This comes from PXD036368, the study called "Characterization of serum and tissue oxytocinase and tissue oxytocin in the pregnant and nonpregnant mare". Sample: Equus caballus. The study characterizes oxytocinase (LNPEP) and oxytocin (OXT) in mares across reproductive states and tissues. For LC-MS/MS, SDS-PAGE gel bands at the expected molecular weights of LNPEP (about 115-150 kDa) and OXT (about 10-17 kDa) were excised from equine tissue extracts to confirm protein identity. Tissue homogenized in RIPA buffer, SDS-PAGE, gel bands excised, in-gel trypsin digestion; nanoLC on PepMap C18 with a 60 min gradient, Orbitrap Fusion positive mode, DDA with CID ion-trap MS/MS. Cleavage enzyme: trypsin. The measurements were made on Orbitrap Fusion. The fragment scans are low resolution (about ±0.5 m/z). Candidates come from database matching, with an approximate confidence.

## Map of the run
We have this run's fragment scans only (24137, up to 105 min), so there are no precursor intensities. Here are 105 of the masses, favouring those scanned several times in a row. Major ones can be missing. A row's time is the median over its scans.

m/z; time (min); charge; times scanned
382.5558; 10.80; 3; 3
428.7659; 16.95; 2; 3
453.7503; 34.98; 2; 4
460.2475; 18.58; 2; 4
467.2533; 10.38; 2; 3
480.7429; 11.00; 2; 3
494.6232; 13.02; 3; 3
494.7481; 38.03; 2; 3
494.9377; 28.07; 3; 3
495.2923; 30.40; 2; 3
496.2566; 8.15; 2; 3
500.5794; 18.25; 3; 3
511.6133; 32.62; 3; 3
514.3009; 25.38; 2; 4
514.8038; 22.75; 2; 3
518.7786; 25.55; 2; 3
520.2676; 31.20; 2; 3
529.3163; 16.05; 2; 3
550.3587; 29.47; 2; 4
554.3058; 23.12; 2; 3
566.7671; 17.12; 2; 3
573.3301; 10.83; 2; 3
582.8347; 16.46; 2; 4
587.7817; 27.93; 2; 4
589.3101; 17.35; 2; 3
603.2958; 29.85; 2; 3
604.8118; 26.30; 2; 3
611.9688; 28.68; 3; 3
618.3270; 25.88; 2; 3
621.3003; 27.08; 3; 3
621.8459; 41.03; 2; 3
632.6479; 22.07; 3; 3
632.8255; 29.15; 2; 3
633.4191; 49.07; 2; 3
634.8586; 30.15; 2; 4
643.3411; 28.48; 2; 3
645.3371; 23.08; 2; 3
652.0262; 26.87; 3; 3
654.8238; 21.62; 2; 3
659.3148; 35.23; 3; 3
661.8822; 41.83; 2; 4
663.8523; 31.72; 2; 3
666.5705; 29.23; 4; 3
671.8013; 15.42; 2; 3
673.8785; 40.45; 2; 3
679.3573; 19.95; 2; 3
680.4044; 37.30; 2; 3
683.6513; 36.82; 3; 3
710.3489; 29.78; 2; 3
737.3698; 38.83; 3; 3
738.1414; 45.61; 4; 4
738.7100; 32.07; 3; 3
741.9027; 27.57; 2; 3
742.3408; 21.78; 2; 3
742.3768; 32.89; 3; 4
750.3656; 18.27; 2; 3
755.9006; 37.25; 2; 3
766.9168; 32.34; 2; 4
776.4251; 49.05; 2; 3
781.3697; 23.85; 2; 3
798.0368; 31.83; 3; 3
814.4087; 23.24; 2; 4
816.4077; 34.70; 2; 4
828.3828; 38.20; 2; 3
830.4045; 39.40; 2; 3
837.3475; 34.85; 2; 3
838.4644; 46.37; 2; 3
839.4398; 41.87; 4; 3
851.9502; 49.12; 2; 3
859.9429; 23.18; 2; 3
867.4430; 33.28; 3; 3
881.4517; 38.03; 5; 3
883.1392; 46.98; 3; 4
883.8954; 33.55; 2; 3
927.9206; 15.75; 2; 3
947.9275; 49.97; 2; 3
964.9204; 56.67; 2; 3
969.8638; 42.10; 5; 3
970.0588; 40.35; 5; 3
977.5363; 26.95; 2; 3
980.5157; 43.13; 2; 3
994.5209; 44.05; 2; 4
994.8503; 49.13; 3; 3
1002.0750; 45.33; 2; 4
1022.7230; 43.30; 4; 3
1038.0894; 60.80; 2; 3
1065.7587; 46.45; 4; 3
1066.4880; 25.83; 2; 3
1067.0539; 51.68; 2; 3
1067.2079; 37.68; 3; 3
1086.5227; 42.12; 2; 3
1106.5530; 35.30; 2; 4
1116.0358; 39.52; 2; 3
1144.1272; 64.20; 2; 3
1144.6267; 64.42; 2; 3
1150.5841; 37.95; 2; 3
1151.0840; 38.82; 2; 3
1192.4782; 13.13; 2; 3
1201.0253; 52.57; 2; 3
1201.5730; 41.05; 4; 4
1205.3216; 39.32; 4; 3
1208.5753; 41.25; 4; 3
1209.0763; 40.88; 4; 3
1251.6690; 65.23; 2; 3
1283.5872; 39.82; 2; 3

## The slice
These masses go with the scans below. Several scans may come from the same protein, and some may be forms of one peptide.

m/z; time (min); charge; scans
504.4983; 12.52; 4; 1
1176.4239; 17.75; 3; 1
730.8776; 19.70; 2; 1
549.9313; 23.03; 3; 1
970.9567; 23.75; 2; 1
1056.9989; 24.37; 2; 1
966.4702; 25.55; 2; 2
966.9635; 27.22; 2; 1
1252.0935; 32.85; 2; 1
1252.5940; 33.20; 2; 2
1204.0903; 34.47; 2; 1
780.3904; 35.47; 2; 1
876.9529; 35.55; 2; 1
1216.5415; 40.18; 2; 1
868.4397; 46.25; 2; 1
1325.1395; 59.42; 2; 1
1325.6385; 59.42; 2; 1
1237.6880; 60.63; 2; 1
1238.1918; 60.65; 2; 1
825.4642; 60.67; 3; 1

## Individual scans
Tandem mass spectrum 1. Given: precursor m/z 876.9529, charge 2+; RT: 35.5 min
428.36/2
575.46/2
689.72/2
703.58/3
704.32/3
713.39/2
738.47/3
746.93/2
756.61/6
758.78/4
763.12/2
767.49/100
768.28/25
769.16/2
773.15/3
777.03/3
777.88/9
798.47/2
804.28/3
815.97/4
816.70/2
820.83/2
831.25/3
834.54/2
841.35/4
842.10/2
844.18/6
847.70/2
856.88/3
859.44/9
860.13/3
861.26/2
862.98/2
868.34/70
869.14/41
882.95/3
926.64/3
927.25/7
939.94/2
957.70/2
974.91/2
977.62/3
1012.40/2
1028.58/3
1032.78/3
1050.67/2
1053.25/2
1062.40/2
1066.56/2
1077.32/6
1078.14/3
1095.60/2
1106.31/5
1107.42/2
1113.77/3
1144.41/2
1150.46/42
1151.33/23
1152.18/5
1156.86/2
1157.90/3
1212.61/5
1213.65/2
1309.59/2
Top hit: QLLADFSC[+57.0215]DKFPAIK
ID confidence: secure
Source protein: protein-glutamine gamma-glutamyltransferase (TGM3, F6YMM5)
Annotation: 868.34: p-H2O++; 1212.61: y10; 703.58: y6; 428.36: y4; 575.46: y5; 1213.65: y10 isotope; 1309.59: y11-H2O

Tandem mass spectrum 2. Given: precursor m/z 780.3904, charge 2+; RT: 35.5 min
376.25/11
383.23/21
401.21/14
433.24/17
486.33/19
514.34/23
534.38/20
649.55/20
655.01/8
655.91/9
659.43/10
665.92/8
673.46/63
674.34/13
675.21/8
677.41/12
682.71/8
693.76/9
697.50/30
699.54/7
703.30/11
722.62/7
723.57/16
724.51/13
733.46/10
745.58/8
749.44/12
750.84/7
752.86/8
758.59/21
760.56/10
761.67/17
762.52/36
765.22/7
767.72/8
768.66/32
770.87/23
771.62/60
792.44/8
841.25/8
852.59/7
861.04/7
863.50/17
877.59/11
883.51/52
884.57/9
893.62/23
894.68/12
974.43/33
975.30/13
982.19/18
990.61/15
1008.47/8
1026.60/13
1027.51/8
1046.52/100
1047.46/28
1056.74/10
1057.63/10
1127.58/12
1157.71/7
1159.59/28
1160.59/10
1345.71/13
Top hit: ITWIYDAYTGTQK
ID confidence: secure
Source protein: protein-glutamine gamma-glutamyltransferase (TGM3, F6YMM5)
Annotation: 1046.52: y9; 673.46: y11++; 771.62: p-H2O++; 883.51: y8; 768.66: y7; 697.50: y6; 1047.46: y9 isotope; 1159.59: y10; 514.34: b4; 383.23: b3-H2O; 534.38: y5; 486.33: a4; 433.24: y4; 863.50: b7; 401.21: b3; 1026.60: b8; 1345.71: y11; 1127.58: b9; 677.41: b5; 376.25: y3; 1160.59: y10 isotope; 659.43: b5-H2O; 884.57: y8 isotope; 1027.51: b8 isotope; 1008.47: b8-H2O; 792.44: b6

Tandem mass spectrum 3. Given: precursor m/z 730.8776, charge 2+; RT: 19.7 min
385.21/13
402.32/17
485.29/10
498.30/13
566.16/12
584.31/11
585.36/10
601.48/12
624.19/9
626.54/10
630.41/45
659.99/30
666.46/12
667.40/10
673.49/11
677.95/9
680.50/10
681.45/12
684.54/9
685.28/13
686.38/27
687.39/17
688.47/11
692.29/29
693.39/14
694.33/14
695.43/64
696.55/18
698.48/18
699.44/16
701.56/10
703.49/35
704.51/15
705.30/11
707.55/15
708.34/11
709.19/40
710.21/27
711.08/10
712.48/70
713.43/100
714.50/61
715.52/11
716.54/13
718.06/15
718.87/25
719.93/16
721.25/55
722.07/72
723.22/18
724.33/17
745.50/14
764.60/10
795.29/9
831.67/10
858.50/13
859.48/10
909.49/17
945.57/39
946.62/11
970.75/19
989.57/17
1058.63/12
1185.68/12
Top hit: DSVTISLDPKEEK
ID confidence: secure
Source protein: protein-glutamine gamma-glutamyltransferase (TGM3, F6YMM5)
Annotation: 722.07: p-H2O++; 630.41: y5; 945.57: y8; 745.50: y6; 385.21: b4-H2O; 858.50: y7; 498.30: b5-H2O; 716.54: b7; 1058.63: y9; 1185.68: b11; 946.62: y8 isotope; 673.49: y12++

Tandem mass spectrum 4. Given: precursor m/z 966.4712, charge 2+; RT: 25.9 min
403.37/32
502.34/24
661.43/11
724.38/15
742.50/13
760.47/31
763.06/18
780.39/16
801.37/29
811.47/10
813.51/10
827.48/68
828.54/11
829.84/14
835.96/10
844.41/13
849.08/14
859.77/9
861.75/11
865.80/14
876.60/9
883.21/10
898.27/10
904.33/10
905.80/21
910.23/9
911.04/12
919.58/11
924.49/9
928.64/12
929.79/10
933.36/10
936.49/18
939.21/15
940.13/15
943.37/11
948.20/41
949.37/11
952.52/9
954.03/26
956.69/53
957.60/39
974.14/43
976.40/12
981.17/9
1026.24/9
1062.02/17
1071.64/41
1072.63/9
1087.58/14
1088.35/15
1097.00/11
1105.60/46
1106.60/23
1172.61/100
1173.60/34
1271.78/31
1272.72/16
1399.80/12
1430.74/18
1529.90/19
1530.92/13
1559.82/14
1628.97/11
Top hit: TTAVC[+57.0215]QVTDEPEVVVER
ID confidence: secure
Source protein: protein-glutamine gamma-glutamyltransferase (TGM3, F6YMM5)
Annotation: 1172.61: y10; 827.48: y7; 956.69: y8; 1105.60: b10; 1071.64: y9; 1173.60: y10 isotope; 403.37: y3; 760.47: b7; 1271.78: y11; 502.34: y4; 1106.60: b10 isotope; 1529.90: b14; 1430.74: b13; 1272.72: y11 isotope; 780.39: y13++; 1559.82: y13; 865.80: y15++; 1087.58: b10-H2O; 742.50: b7-H2O; 844.41: b8-NH3; 1530.92: b14 isotope; 976.40: b9; 1399.80: y12; 828.54: y7 isotope; 1628.97: b15; 661.43: b6; 1072.63: y9 isotope

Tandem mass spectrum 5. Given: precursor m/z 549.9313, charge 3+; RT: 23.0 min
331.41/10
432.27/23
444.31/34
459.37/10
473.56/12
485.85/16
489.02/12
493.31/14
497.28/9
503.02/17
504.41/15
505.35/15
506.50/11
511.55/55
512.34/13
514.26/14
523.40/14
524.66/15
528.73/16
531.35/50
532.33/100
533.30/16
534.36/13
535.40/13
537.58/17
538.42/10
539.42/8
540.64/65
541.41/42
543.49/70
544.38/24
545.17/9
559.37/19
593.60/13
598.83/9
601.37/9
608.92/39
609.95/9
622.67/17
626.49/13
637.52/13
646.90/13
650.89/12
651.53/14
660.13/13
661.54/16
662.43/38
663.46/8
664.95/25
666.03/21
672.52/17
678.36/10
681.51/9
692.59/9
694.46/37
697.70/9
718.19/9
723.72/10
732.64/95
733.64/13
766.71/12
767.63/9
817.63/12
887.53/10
Top hit: AM[+15.9949]TLHEAEAFVGAER
ID confidence: secure
Source protein: Plexin-B2 (PLXNB2, A0A3Q2HFV7)
Annotation: 531.35: y5; 664.95: y12++; 432.27: y4; 559.37: b10++; 485.85: b9++; 637.52: b12++; 678.36: y6

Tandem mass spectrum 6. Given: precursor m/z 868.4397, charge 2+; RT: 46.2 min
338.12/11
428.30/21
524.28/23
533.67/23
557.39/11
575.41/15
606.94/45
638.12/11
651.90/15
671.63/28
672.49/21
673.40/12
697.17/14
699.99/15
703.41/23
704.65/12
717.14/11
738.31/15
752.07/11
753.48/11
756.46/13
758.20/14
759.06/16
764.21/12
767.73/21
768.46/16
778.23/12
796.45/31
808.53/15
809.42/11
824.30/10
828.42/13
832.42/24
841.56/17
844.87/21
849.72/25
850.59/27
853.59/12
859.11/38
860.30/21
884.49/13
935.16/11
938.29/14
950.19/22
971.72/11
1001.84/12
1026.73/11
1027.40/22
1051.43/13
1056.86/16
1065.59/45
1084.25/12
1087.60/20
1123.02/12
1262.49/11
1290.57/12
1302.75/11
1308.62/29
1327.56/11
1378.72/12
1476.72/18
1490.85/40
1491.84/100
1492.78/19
Against scan 1, the neutral mass is about 17.03 Da lighter. Recurring here: that scan's y4, y5 and y6.
Top hit: [-17.0265]-QLLADFSC[+57.0215]DKFPAIK
ID confidence: secure
Source protein: protein-glutamine gamma-glutamyltransferase (TGM3, F6YMM5)
Annotation: 606.94: y10++; 1065.59: y9; 859.11: p-H2O++; 1308.62: b11; 703.41: y6; 524.28: b5; 428.30: y4; 1476.72: b13; 575.41: y5; 699.99: y12++; 756.46: y13++; 1290.57: b11-H2O; 1327.56: y11; 557.39: y5-H2O; 338.12: b3

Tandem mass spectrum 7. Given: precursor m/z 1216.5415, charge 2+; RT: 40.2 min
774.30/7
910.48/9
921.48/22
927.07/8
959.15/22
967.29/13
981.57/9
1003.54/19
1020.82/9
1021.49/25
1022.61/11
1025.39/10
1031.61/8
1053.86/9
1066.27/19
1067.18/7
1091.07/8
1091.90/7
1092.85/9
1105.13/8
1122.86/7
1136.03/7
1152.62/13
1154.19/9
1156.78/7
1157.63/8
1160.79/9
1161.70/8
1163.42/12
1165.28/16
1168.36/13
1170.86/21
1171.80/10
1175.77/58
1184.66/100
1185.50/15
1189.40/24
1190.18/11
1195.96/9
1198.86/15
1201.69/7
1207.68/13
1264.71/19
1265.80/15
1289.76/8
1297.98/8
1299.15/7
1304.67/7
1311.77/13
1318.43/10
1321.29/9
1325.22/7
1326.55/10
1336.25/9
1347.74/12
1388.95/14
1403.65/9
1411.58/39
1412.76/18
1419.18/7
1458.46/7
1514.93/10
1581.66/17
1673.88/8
Top hit: EGDVDKDFDM[+15.9949]PFVFAEVNADR
ID confidence: probable
Source protein: protein-glutamine gamma-glutamyltransferase (TGM3, F6YMM5)
Annotation: 1411.58: y12; 1021.49: b9; 921.48: y8; 959.15: y16++; 1066.27: y18++; 1003.54: b9-H2O or y9-NH3; 1264.71: y11; 1265.80: y11 isotope; 1168.36: b10; 1207.68: p-H2O++; 1022.61: b9 isotope; 1020.82: y9; 1673.88: y14; 774.30: y7

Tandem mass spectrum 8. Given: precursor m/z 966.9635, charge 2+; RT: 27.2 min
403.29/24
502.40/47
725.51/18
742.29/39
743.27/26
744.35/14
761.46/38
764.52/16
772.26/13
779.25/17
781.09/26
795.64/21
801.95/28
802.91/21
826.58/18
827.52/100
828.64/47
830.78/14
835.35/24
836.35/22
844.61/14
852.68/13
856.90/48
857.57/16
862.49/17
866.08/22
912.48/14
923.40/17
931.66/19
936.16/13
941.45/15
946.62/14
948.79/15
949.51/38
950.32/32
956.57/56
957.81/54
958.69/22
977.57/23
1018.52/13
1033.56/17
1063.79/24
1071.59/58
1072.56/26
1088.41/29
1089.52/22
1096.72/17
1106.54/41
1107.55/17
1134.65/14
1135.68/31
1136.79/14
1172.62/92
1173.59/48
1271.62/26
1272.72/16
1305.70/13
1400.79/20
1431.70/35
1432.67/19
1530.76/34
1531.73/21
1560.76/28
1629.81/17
Against scan 4, this peptide measures about 0.98 Da heavier. The peaks in common include scan 4's y3, y4, y7, y8, y9, y10, y11 and y15++.
Top hit: TTAVC[+57.0215]Q[+0.9840]VTDEPEVVVER
ID confidence: secure
Source protein: protein-glutamine gamma-glutamyltransferase (TGM3, F6YMM5)
Annotation: 827.52: y7; 1172.62: y10; 1071.59: y9; 956.57: y8; 1173.59: y10 isotope; 502.40: y4; 828.64: y7 isotope; 1106.54: b10; 761.46: b7; 1431.70: b13; 1530.76: b14; 1560.76: y13; 781.09: y13++; 1072.56: y9 isotope; 1271.62: y11; 403.29: y3; 977.57: b9; 866.08: y15++; 1531.73: b14 isotope; 1400.79: y12; 1432.67: b13 isotope; 1107.55: b10 isotope; 862.49: b8; 1629.81: b15; 1272.72: y11 isotope

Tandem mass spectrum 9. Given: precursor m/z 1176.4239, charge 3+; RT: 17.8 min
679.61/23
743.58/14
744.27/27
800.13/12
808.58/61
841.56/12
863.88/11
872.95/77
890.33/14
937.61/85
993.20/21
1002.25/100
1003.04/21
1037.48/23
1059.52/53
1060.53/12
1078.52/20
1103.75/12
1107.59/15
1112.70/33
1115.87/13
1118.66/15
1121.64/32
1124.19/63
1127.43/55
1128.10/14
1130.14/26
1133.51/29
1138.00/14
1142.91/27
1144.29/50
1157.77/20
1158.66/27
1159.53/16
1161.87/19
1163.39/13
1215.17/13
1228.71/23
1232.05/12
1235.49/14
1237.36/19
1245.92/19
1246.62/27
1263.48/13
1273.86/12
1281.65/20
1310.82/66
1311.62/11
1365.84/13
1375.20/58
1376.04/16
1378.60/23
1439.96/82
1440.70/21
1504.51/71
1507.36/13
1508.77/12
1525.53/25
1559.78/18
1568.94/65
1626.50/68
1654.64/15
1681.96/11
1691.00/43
Top hit: KKNEPEDEEEEEEEEEDEDEEEEEEDEE
ID confidence: secure
Source protein: a variant or close relative of High mobility group protein B1 (HMGB1, Q08IE6)
Annotation: 1002.25: b16++; 937.61: b15++; 1439.96: b23++; 872.95: b14++; 1504.51: b24++; 1626.50: b26++; 1310.82: b21++; 1568.94: b25++; 1124.19: b18++; 808.58: b13++; 1375.20: b22++; 1127.43: b27+++; 1059.52: b17++; 1691.00: b27++; 1525.53: y12; 1037.48: y8; 679.61: b11++; 1228.71: b10; 1281.65: y10; 1245.92: b20++; 1559.78: b25-H2O++; 1654.64: y13; 890.33: y7-H2O; 1263.48: y10-H2O; 841.56: b7; 863.88: b14-H2O++

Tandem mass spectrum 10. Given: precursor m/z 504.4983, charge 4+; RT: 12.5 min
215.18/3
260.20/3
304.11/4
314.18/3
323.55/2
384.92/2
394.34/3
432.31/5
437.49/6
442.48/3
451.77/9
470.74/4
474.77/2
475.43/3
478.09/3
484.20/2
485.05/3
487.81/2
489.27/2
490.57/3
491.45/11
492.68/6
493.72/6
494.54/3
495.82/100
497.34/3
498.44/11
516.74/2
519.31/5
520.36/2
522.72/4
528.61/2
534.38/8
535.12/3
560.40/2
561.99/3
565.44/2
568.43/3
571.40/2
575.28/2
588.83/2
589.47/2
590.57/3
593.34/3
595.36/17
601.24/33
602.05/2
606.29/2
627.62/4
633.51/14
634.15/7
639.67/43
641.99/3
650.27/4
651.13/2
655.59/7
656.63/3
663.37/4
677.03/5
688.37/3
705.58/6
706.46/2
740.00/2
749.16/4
Top hit: VDVTEKYKYPEGSSQER
ID confidence: secure
Source protein: protein-glutamine gamma-glutamyltransferase (TGM3, F6YMM5)
Annotation: 639.67: y16+++; 601.24: y15+++; 595.36: y15-H2O+++ or y15-NH3+++; 633.51: y16-H2O+++; 491.45: y12+++; 451.77: b11+++; 534.38: y13+++; 432.31: y3; 519.31: y4; 304.11: y2; 215.18: b2; 314.18: b3; 606.29: y5; 520.36: y4 isotope

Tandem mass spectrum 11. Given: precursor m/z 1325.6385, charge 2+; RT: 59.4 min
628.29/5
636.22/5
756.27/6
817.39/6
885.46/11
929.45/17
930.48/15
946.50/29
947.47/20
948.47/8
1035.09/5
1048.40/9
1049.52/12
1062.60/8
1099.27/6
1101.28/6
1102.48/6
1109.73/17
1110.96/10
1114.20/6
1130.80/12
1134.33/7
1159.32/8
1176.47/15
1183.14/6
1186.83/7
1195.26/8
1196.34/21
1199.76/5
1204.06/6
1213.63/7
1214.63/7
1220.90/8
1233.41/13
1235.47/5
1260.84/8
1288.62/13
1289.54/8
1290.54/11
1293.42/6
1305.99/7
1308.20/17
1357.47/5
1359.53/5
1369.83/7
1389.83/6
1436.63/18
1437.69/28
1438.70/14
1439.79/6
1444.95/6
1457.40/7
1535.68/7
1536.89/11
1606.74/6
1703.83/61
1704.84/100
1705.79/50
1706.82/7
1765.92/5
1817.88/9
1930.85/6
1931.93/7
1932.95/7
Top hit: ALYEELN[+0.9840]LPAVFLQYEEDSYSR
ID confidence: uncertain
Competing matches: ALYEELNLPAVFLQYEEDSYSR with an M+1 precursor - uncertain
Source protein: Farnesyl pyrophosphate synthase (FDPS, A0A3Q2L3W8)
Annotation, taking the likeliest candidate: 1703.83: y14; 947.47: b8; 1436.63: y11; 929.45: b8-H2O; 1176.47: y9; 1290.54: y21++; 885.46: y7; 1048.40: y8; 1289.54: y10; 948.47: b8 isotope; 1535.68: y12; 1214.63: b11; 756.27: y6; 817.39: b7-NH3; 1606.74: y13; 1765.92: b15

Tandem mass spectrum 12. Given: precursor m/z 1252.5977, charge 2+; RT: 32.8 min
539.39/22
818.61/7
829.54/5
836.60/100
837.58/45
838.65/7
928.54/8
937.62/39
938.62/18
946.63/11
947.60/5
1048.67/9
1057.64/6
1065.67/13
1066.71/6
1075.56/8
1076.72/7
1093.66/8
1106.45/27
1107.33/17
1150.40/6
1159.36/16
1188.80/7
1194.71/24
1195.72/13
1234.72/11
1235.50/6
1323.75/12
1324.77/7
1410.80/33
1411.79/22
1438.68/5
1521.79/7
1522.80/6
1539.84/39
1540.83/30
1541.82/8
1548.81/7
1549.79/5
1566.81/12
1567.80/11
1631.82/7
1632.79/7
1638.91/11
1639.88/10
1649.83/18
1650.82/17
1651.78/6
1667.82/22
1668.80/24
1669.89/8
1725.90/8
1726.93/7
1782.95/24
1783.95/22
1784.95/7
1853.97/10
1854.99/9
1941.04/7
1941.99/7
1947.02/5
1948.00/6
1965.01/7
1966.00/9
Top hit: VSFGATSAGSVESEEQTPSISGTFK with an M+1 precursor
ID confidence: secure
Source protein: protein-glutamine gamma-glutamyltransferase (TGM3, F6YMM5)
Annotation: 836.60: y8; 837.58: y8 isotope; 937.62: y9; 1539.84: y14; 1410.80: y13; 1540.83: y14 isotope; 1194.71: y11; 1782.95: y17; 1668.80: b17 isotope; 1667.82: b17; 1783.95: y17 isotope; 1411.79: y13 isotope; 539.39: y5; 1649.83: b17-H2O; 938.62: y9 isotope; 1159.36: y23++; 1195.72: y11 isotope; 1065.67: y10; 1566.81: b16; 1323.75: y12; 1638.91: y15; 946.63: b11-H2O; 1567.80: b16 isotope; 1639.88: y15 isotope; 1853.97: y18; 1854.99: y18 isotope; 1966.00: b20 isotope; 1048.67: y10-NH3; 1725.90: y16; 1075.56: b12-H2O; 1093.66: b12; 1521.79: y14-H2O; 1941.04: y19; 1941.99: y19 isotope; 1965.01: b20; 1548.81: b16-H2O; 1324.77: y12 isotope; 818.61: y8-H2O; 1726.93: y16 isotope; 1076.72: b12-H2O isotope; 1066.71: y10 isotope; 1947.02: b20-H2O; 1438.68: b15

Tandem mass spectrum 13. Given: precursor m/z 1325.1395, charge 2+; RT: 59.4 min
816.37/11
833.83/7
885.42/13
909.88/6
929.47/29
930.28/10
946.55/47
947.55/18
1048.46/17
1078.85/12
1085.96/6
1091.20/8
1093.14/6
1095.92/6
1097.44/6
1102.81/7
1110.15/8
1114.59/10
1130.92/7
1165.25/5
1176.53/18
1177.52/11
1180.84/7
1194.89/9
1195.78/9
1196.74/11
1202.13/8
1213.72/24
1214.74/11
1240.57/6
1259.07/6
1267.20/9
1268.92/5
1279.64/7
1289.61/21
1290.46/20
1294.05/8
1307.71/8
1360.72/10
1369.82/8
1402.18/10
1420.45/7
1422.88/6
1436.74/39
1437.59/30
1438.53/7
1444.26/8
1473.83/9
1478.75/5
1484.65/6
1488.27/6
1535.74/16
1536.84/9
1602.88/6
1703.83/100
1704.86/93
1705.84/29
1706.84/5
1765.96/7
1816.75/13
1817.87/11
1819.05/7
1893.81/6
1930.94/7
Top hit: ALYEELNLPAVFLQYEEDSYSR
ID confidence: probable
Source protein: Farnesyl pyrophosphate synthase (FDPS, A0A3Q2L3W8)
Annotation: 1703.83: y14; 1704.86: y14 isotope; 946.55: b8; 1436.74: y11; 1437.59: y11 isotope; 929.47: b8-NH3; 1213.72: b11; 1289.61: y10; 1290.46: y10 isotope; 947.55: b8 isotope; 1176.53: y9; 1048.46: y8; 1535.74: y12; 885.42: y7; 816.37: b7-NH3; 1196.74: b11-NH3; 1177.52: y9 isotope; 1214.74: b11 isotope; 1360.72: b12; 930.28: b8-NH3 isotope; 1114.59: b10; 1473.83: b13; 1536.84: y12 isotope; 1195.78: b11-H2O; 1930.94: y16

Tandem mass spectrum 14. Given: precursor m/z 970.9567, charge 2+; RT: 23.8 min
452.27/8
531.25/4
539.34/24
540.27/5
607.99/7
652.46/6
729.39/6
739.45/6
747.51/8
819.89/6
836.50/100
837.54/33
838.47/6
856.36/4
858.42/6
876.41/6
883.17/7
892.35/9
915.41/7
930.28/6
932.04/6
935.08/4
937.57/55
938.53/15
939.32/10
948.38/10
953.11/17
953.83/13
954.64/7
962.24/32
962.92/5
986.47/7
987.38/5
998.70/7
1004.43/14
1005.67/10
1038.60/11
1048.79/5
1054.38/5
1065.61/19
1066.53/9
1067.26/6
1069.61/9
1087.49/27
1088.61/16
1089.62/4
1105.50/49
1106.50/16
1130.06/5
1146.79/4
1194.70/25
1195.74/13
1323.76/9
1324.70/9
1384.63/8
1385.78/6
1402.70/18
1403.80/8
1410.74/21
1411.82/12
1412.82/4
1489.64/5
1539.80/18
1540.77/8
Top hit: SAGSVESEEQTPSISGTFK
ID confidence: secure
Source protein: protein-glutamine gamma-glutamyltransferase (TGM3, F6YMM5)
Annotation: 836.50: y8; 937.57: y9; 1105.50: b11; 837.54: y8 isotope; 962.24: p-H2O++; 1087.49: b11-H2O; 1194.70: y11; 539.34: y5; 1410.74: y13; 1065.61: y10; 1402.70: b14; 1539.80: y14; 1106.50: b11 isotope; 1088.61: b11-H2O isotope; 938.53: y9 isotope; 1004.43: b10; 1195.74: y11 isotope; 1411.82: y13 isotope; 1323.76: y12; 1066.53: y10 isotope; 1324.70: y12 isotope; 452.27: y4; 1403.80: b14 isotope; 747.51: b8; 1384.63: b14-H2O; 1540.77: y14 isotope; 986.47: b10-H2O; 876.41: b9; 858.42: b9-H2O; 729.39: b8-H2O; 819.89: y15++; 652.46: y6; 739.45: y7; 1489.64: b15; 540.27: y5 isotope; 531.25: b6

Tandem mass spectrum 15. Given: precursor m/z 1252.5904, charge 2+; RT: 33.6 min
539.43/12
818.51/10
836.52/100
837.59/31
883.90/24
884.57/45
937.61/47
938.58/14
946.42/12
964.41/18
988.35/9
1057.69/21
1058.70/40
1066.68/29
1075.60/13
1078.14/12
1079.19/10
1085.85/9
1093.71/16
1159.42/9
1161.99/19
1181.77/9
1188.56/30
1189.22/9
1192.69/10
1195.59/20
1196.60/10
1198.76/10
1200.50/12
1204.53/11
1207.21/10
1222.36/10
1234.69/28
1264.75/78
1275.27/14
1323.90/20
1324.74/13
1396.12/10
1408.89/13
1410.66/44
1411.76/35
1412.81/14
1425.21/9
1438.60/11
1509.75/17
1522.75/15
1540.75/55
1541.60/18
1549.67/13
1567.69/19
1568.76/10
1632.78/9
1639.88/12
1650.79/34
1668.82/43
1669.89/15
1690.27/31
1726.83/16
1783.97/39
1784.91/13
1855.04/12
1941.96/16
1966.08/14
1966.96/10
Relative to scan 14, the neutral mass is about 563.27 Da heavier. The peaks in common include that scan's y5, y8 and y9. Moved by the same mass: scan 14's b10 to 1567.69 (b16 here), b11 to 1668.82 (b17 here), b14 to 1966.08 (b20 here).
Top hit: VSFGATSAGSVESEEQ[+0.9840]TPSISGTFK
ID confidence: secure
Source protein: protein-glutamine gamma-glutamyltransferase (TGM3, F6YMM5)
Annotation: 836.52: y8; 1540.75: y14; 937.61: y9; 1668.82: b17; 1783.97: y17; 1411.76: y13; 1650.79: b17-H2O; 837.59: y8 isotope; 1066.68: y10; 1057.69: y21++; 1195.59: y11; 1567.69: b16; 964.41: b11; 1541.60: y14 isotope; 1726.83: y16; 1093.71: b12; 1941.96: y19; 1669.89: b17 isotope; 1522.75: y14-H2O; 1412.81: y13 isotope; 938.58: y9 isotope; 1966.08: b20; 1784.91: y17 isotope; 1324.74: y12; 1075.60: b12-H2O; 1549.67: b16-H2O; 539.43: y5; 1855.04: y18; 1639.88: y15; 1438.60: b15; 1568.76: b16 isotope; 1196.60: y11 isotope; 818.51: y8-H2O; 1966.96: b20 isotope

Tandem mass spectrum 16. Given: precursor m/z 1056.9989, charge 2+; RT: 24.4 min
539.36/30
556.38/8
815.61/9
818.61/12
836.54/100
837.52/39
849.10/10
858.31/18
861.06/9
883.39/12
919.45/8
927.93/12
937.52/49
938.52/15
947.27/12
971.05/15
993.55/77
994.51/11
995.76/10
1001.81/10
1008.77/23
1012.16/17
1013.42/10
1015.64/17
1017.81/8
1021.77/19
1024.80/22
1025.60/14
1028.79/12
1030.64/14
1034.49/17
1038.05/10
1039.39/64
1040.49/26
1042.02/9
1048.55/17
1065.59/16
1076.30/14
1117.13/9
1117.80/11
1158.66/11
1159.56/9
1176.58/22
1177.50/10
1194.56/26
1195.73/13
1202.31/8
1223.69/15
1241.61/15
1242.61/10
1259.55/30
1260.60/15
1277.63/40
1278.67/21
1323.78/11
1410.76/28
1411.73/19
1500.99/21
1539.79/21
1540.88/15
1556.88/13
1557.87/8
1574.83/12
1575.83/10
Compared with scan 14, the neutral mass is about 172.08 Da heavier. The peaks in common include scan 14's y5, y8, y9, y10, y11, y12, y13 and y14. Moved by the same mass: that scan's b8 to 919.45 (b10 here), b10 to 1176.58 (b12 here), b11 to 1277.63 (b13 here), b14 to 1574.83 (b16 here).
Top hit: ATSAGSVESEEQTPSISGTFK
ID confidence: secure
Source protein: protein-glutamine gamma-glutamyltransferase (TGM3, F6YMM5)
Annotation: 836.54: y8; 937.52: y9; 1277.63: b13; 837.52: y8 isotope; 1259.55: b13-H2O; 539.36: y5; 1410.76: y13; 1194.56: y11; 1176.58: b12; 1278.67: b13 isotope; 1539.79: y14; 1021.77: y20++; 1411.73: y13 isotope; 1065.59: y10; 1540.88: y14 isotope; 971.05: y19++; 938.52: y9 isotope; 1195.73: y11 isotope; 1574.83: b16; 1323.78: y12; 1158.66: b12-H2O; 1177.50: b12 isotope; 1575.83: b16 isotope; 556.38: b7-H2O; 919.45: b10

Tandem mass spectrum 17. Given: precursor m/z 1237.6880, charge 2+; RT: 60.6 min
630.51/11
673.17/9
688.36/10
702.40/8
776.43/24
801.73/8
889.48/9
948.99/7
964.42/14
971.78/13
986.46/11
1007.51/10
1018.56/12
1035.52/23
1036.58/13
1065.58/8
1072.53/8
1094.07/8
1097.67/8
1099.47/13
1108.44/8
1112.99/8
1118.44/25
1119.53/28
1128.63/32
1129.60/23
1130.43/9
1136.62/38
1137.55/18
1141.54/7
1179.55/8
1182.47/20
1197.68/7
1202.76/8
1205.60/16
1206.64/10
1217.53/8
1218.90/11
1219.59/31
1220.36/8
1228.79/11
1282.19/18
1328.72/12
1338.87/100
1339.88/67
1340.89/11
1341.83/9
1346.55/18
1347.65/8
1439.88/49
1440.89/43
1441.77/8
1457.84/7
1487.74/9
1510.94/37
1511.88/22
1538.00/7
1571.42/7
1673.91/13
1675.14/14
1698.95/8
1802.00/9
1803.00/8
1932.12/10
Top hit: LM[+15.9949]GLIEQYATPLPAAIFLGLAQK
ID confidence: probable
Source protein: Farnesyl pyrophosphate synthase (FDPS, A0A3Q2L3W8)
Annotation: 1338.87: y13; 1339.88: y13 isotope; 1439.88: y14; 1440.89: y14 isotope; 1136.62: b10; 1510.94: y15; 1128.63: y11; 1119.53: b10-NH3; 1118.44: b10-H2O; 776.43: y7; 1035.52: b9; 1129.60: y11 isotope; 1511.88: y15 isotope; 1346.55: b12; 1137.55: b10 isotope; 1205.60: a11; 964.42: b8; 1673.91: y16; 1036.58: b9 isotope; 1328.72: b12-H2O; 1018.56: b9-NH3; 1228.79: p-H2O++; 1007.51: a9; 1802.00: y17; 889.48: y8; 1698.95: b16; 1803.00: y17 isotope; 1347.65: b12 isotope

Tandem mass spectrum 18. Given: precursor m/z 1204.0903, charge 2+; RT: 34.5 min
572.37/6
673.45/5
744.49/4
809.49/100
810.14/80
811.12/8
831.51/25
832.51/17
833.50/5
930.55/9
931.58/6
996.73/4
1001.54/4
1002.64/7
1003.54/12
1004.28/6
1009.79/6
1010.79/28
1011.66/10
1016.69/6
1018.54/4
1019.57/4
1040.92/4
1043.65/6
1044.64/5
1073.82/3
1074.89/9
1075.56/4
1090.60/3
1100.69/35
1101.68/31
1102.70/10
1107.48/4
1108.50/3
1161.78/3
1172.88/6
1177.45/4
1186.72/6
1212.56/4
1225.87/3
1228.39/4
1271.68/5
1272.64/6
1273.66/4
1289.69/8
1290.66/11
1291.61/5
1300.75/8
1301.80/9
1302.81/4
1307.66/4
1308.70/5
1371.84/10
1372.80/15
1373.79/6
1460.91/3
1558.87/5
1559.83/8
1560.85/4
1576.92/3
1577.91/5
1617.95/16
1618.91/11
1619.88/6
Top hit: SFVASNDESVATVGLVSATGPGGER
ID confidence: probable
Source protein: Plexin-B2 (PLXNB2, A0A3Q2HFV7)
Annotation: 1100.69: y12; 831.51: y9; 1290.66: b13-NH3; 1371.84: y15; 930.55: y10; 1300.75: y14; 1289.69: b13-H2O; 1559.83: b16-NH3; 931.58: y10 isotope; 572.37: y6; 1043.65: y11; 673.45: y7; 1558.87: b16-H2O; 1291.61: b13-NH3 isotope; 744.49: y8; 1560.85: b16-NH3 isotope; 1307.66: b13; 1018.54: b10-H2O; 1107.48: b11; 1090.60: b11-NH3; 1576.92: b16; 1108.50: b11 isotope

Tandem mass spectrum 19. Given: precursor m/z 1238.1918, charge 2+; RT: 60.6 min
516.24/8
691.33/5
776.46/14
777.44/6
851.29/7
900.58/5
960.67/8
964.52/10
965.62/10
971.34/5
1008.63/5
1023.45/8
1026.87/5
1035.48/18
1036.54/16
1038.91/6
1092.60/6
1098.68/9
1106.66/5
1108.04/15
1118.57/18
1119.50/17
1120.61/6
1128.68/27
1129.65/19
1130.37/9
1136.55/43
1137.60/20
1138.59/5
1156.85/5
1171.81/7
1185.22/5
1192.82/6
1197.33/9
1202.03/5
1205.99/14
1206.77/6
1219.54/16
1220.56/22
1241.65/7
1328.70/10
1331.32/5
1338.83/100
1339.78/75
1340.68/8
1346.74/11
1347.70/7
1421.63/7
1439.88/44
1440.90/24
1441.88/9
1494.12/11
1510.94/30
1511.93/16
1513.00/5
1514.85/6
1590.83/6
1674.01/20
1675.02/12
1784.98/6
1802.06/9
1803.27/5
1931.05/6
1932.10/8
Top hit: LM[+15.9949]GLIEQYATPLPAAIFLGLAQK with an M+1 precursor
ID confidence: secure
Source protein: Farnesyl pyrophosphate synthase (FDPS, A0A3Q2L3W8)
Annotation: 1338.83: y13; 1339.78: y13 isotope; 1439.88: y14; 1136.55: b10; 1510.94: y15; 1128.68: y11; 1440.90: y14 isotope; 1137.60: b10 isotope; 1674.01: y16; 1129.65: y11 isotope; 1035.48: b9; 1118.57: b10-H2O; 1511.93: y15 isotope; 776.46: y7; 1675.02: y16 isotope; 1346.74: b12; 1328.70: b12-H2O; 964.52: b8; 1802.06: y17; 1098.68: y21-H2O++; 516.24: y5; 960.67: y9; 1241.65: y12; 1347.70: b12 isotope; 1784.98: y17-NH3; 1514.85: b14; 777.44: y7 isotope

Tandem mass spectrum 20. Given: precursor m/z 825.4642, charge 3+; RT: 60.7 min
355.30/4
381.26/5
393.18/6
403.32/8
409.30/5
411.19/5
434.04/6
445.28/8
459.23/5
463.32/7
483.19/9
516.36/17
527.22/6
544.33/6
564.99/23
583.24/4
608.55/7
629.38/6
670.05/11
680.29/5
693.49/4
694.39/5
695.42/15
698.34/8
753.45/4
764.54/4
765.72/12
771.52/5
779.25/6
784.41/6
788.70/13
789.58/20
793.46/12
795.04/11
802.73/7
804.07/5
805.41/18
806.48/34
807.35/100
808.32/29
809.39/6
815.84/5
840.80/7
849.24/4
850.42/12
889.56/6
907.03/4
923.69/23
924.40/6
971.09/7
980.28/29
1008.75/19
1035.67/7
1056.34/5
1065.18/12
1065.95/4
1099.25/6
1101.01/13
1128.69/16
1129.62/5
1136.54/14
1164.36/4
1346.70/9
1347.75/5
Same neutral mass as scan 17, at another charge and at about the same time. The peaks in common include that scan's b9, b10, b12, y8 and y11.
Top hit: LM[+15.9949]GLIEQYATPLPAAIFLGLAQK
ID confidence: probable
Source protein: Farnesyl pyrophosphate synthase (FDPS, A0A3Q2L3W8)
Annotation: 980.28: b18++; 923.69: b17++; 564.99: y11++; 1008.75: b19++; 516.36: y5; 1128.69: y11; 1136.54: b10; 1101.01: b21++; 1065.18: b20++; 850.42: b16++; 793.46: b15++; 670.05: y13++; 1346.70: b12; 445.28: y8++; 1035.67: b9; 544.33: b5; 889.56: y8; 629.38: y6; 459.23: y4; 1347.75: b12 isotope; 1129.62: y11 isotope

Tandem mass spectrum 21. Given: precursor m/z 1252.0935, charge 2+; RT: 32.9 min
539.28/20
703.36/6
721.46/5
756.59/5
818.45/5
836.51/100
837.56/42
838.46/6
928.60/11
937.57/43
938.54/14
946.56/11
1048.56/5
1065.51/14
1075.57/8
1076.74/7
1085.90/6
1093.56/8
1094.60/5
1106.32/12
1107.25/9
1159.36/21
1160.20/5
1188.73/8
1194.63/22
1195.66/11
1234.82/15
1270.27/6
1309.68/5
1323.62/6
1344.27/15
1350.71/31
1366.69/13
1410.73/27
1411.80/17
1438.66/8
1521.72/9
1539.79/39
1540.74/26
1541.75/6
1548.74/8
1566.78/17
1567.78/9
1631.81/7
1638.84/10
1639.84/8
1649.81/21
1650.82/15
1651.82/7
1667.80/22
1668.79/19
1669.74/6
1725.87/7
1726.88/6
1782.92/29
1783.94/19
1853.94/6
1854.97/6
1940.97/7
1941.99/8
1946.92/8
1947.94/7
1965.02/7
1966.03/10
Against scan 15, the neutral mass is about 0.99 Da lighter. Recurring here: that scan's b12, b15, y5, y8 and y9.
Top hit: VSFGATSAGSVESEEQTPSISGTFK
ID confidence: secure
Source protein: protein-glutamine gamma-glutamyltransferase (TGM3, F6YMM5)
Annotation: 836.51: y8; 937.57: y9; 837.56: y8 isotope; 1539.79: y14; 1782.92: y17; 1410.73: y13; 1540.74: y14 isotope; 1194.63: y11; 1667.80: b17; 1649.81: b17-H2O; 1159.36: y23++; 539.28: y5; 1783.94: y17 isotope; 1668.79: b17 isotope; 1566.78: b16; 1411.80: y13 isotope; 1650.82: b17-H2O isotope; 938.54: y9 isotope; 1065.51: y10; 1195.66: y11 isotope; 946.56: b11-H2O; 1966.03: b20 isotope; 1638.84: y15; 1567.78: b16 isotope; 1521.72: y14-H2O; 1075.57: b12-H2O; 1941.99: y19 isotope; 1093.56: b12; 1438.66: b15; 1946.92: b20-H2O; 1548.74: b16-H2O; 1725.87: y16; 1965.02: b20; 1940.97: y19; 703.36: b8-H2O; 1853.94: y18; 1726.88: y16 isotope; 1854.97: y18 isotope; 1323.62: y12; 1048.56: y10-NH3; 1309.68: b14; 818.45: y8-H2O; 1094.60: b12 isotope

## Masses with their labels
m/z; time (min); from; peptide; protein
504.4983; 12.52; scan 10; VDVTEKYKYPEGSSQER; TGM3
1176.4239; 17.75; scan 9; KKNEPEDEEEEEEEEEDEDEEEEEEDEE; a variant or close relative of HMGB1
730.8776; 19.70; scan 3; DSVTISLDPKEEK; TGM3
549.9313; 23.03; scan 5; AM[+15.9949]TLHEAEAFVGAER; PLXNB2
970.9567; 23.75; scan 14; SAGSVESEEQTPSISGTFK; TGM3
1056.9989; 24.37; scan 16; ATSAGSVESEEQTPSISGTFK; TGM3
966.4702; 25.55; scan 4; TTAVC[+57.0215]QVTDEPEVVVER; TGM3
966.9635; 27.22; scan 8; TTAVC[+57.0215]Q[+0.9840]VTDEPEVVVER; TGM3
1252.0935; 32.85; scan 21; VSFGATSAGSVESEEQTPSISGTFK; TGM3
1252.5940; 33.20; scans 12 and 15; VSFGATSAGSVESEEQTPSISGTFK with an M+1 precursor; TGM3
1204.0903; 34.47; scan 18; SFVASNDESVATVGLVSATGPGGER; PLXNB2
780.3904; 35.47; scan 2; ITWIYDAYTGTQK; TGM3
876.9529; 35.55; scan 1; QLLADFSC[+57.0215]DKFPAIK; TGM3
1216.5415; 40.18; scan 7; EGDVDKDFDM[+15.9949]PFVFAEVNADR; TGM3
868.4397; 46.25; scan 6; [-17.0265]-QLLADFSC[+57.0215]DKFPAIK; TGM3
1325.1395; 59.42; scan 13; ALYEELNLPAVFLQYEEDSYSR; FDPS
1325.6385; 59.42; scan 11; ALYEELN[+0.9840]LPAVFLQYEEDSYSR (uncertain); FDPS
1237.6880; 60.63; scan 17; LM[+15.9949]GLIEQYATPLPAAIFLGLAQK; FDPS
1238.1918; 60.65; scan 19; LM[+15.9949]GLIEQYATPLPAAIFLGLAQK with an M+1 precursor; FDPS
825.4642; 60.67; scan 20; LM[+15.9949]GLIEQYATPLPAAIFLGLAQK; FDPS

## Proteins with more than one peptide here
- Scans 1, 2, 3, 4, 6, 7, 8, 10, 12, 14, 15, 16 and 21: 9 peptides of protein-glutamine gamma-glutamyltransferase (TGM3, F6YMM5). These scans cover residues 378-411, 435-451, 465-489, 538-550, 573-589 and 671-685 of its 694 residues.
- Scans 5 and 18: 2 peptides of Plexin-B2 (PLXNB2, A0A3Q2HFV7). These scans cover residues 460-484 and 1443-1457 of its 2159 residues.
- Scans 11, 13, 17, 19 and 20: 2 peptides of Farnesyl pyrophosphate synthase (FDPS, A0A3Q2L3W8). These scans cover residues 370-414 of its 420 residues.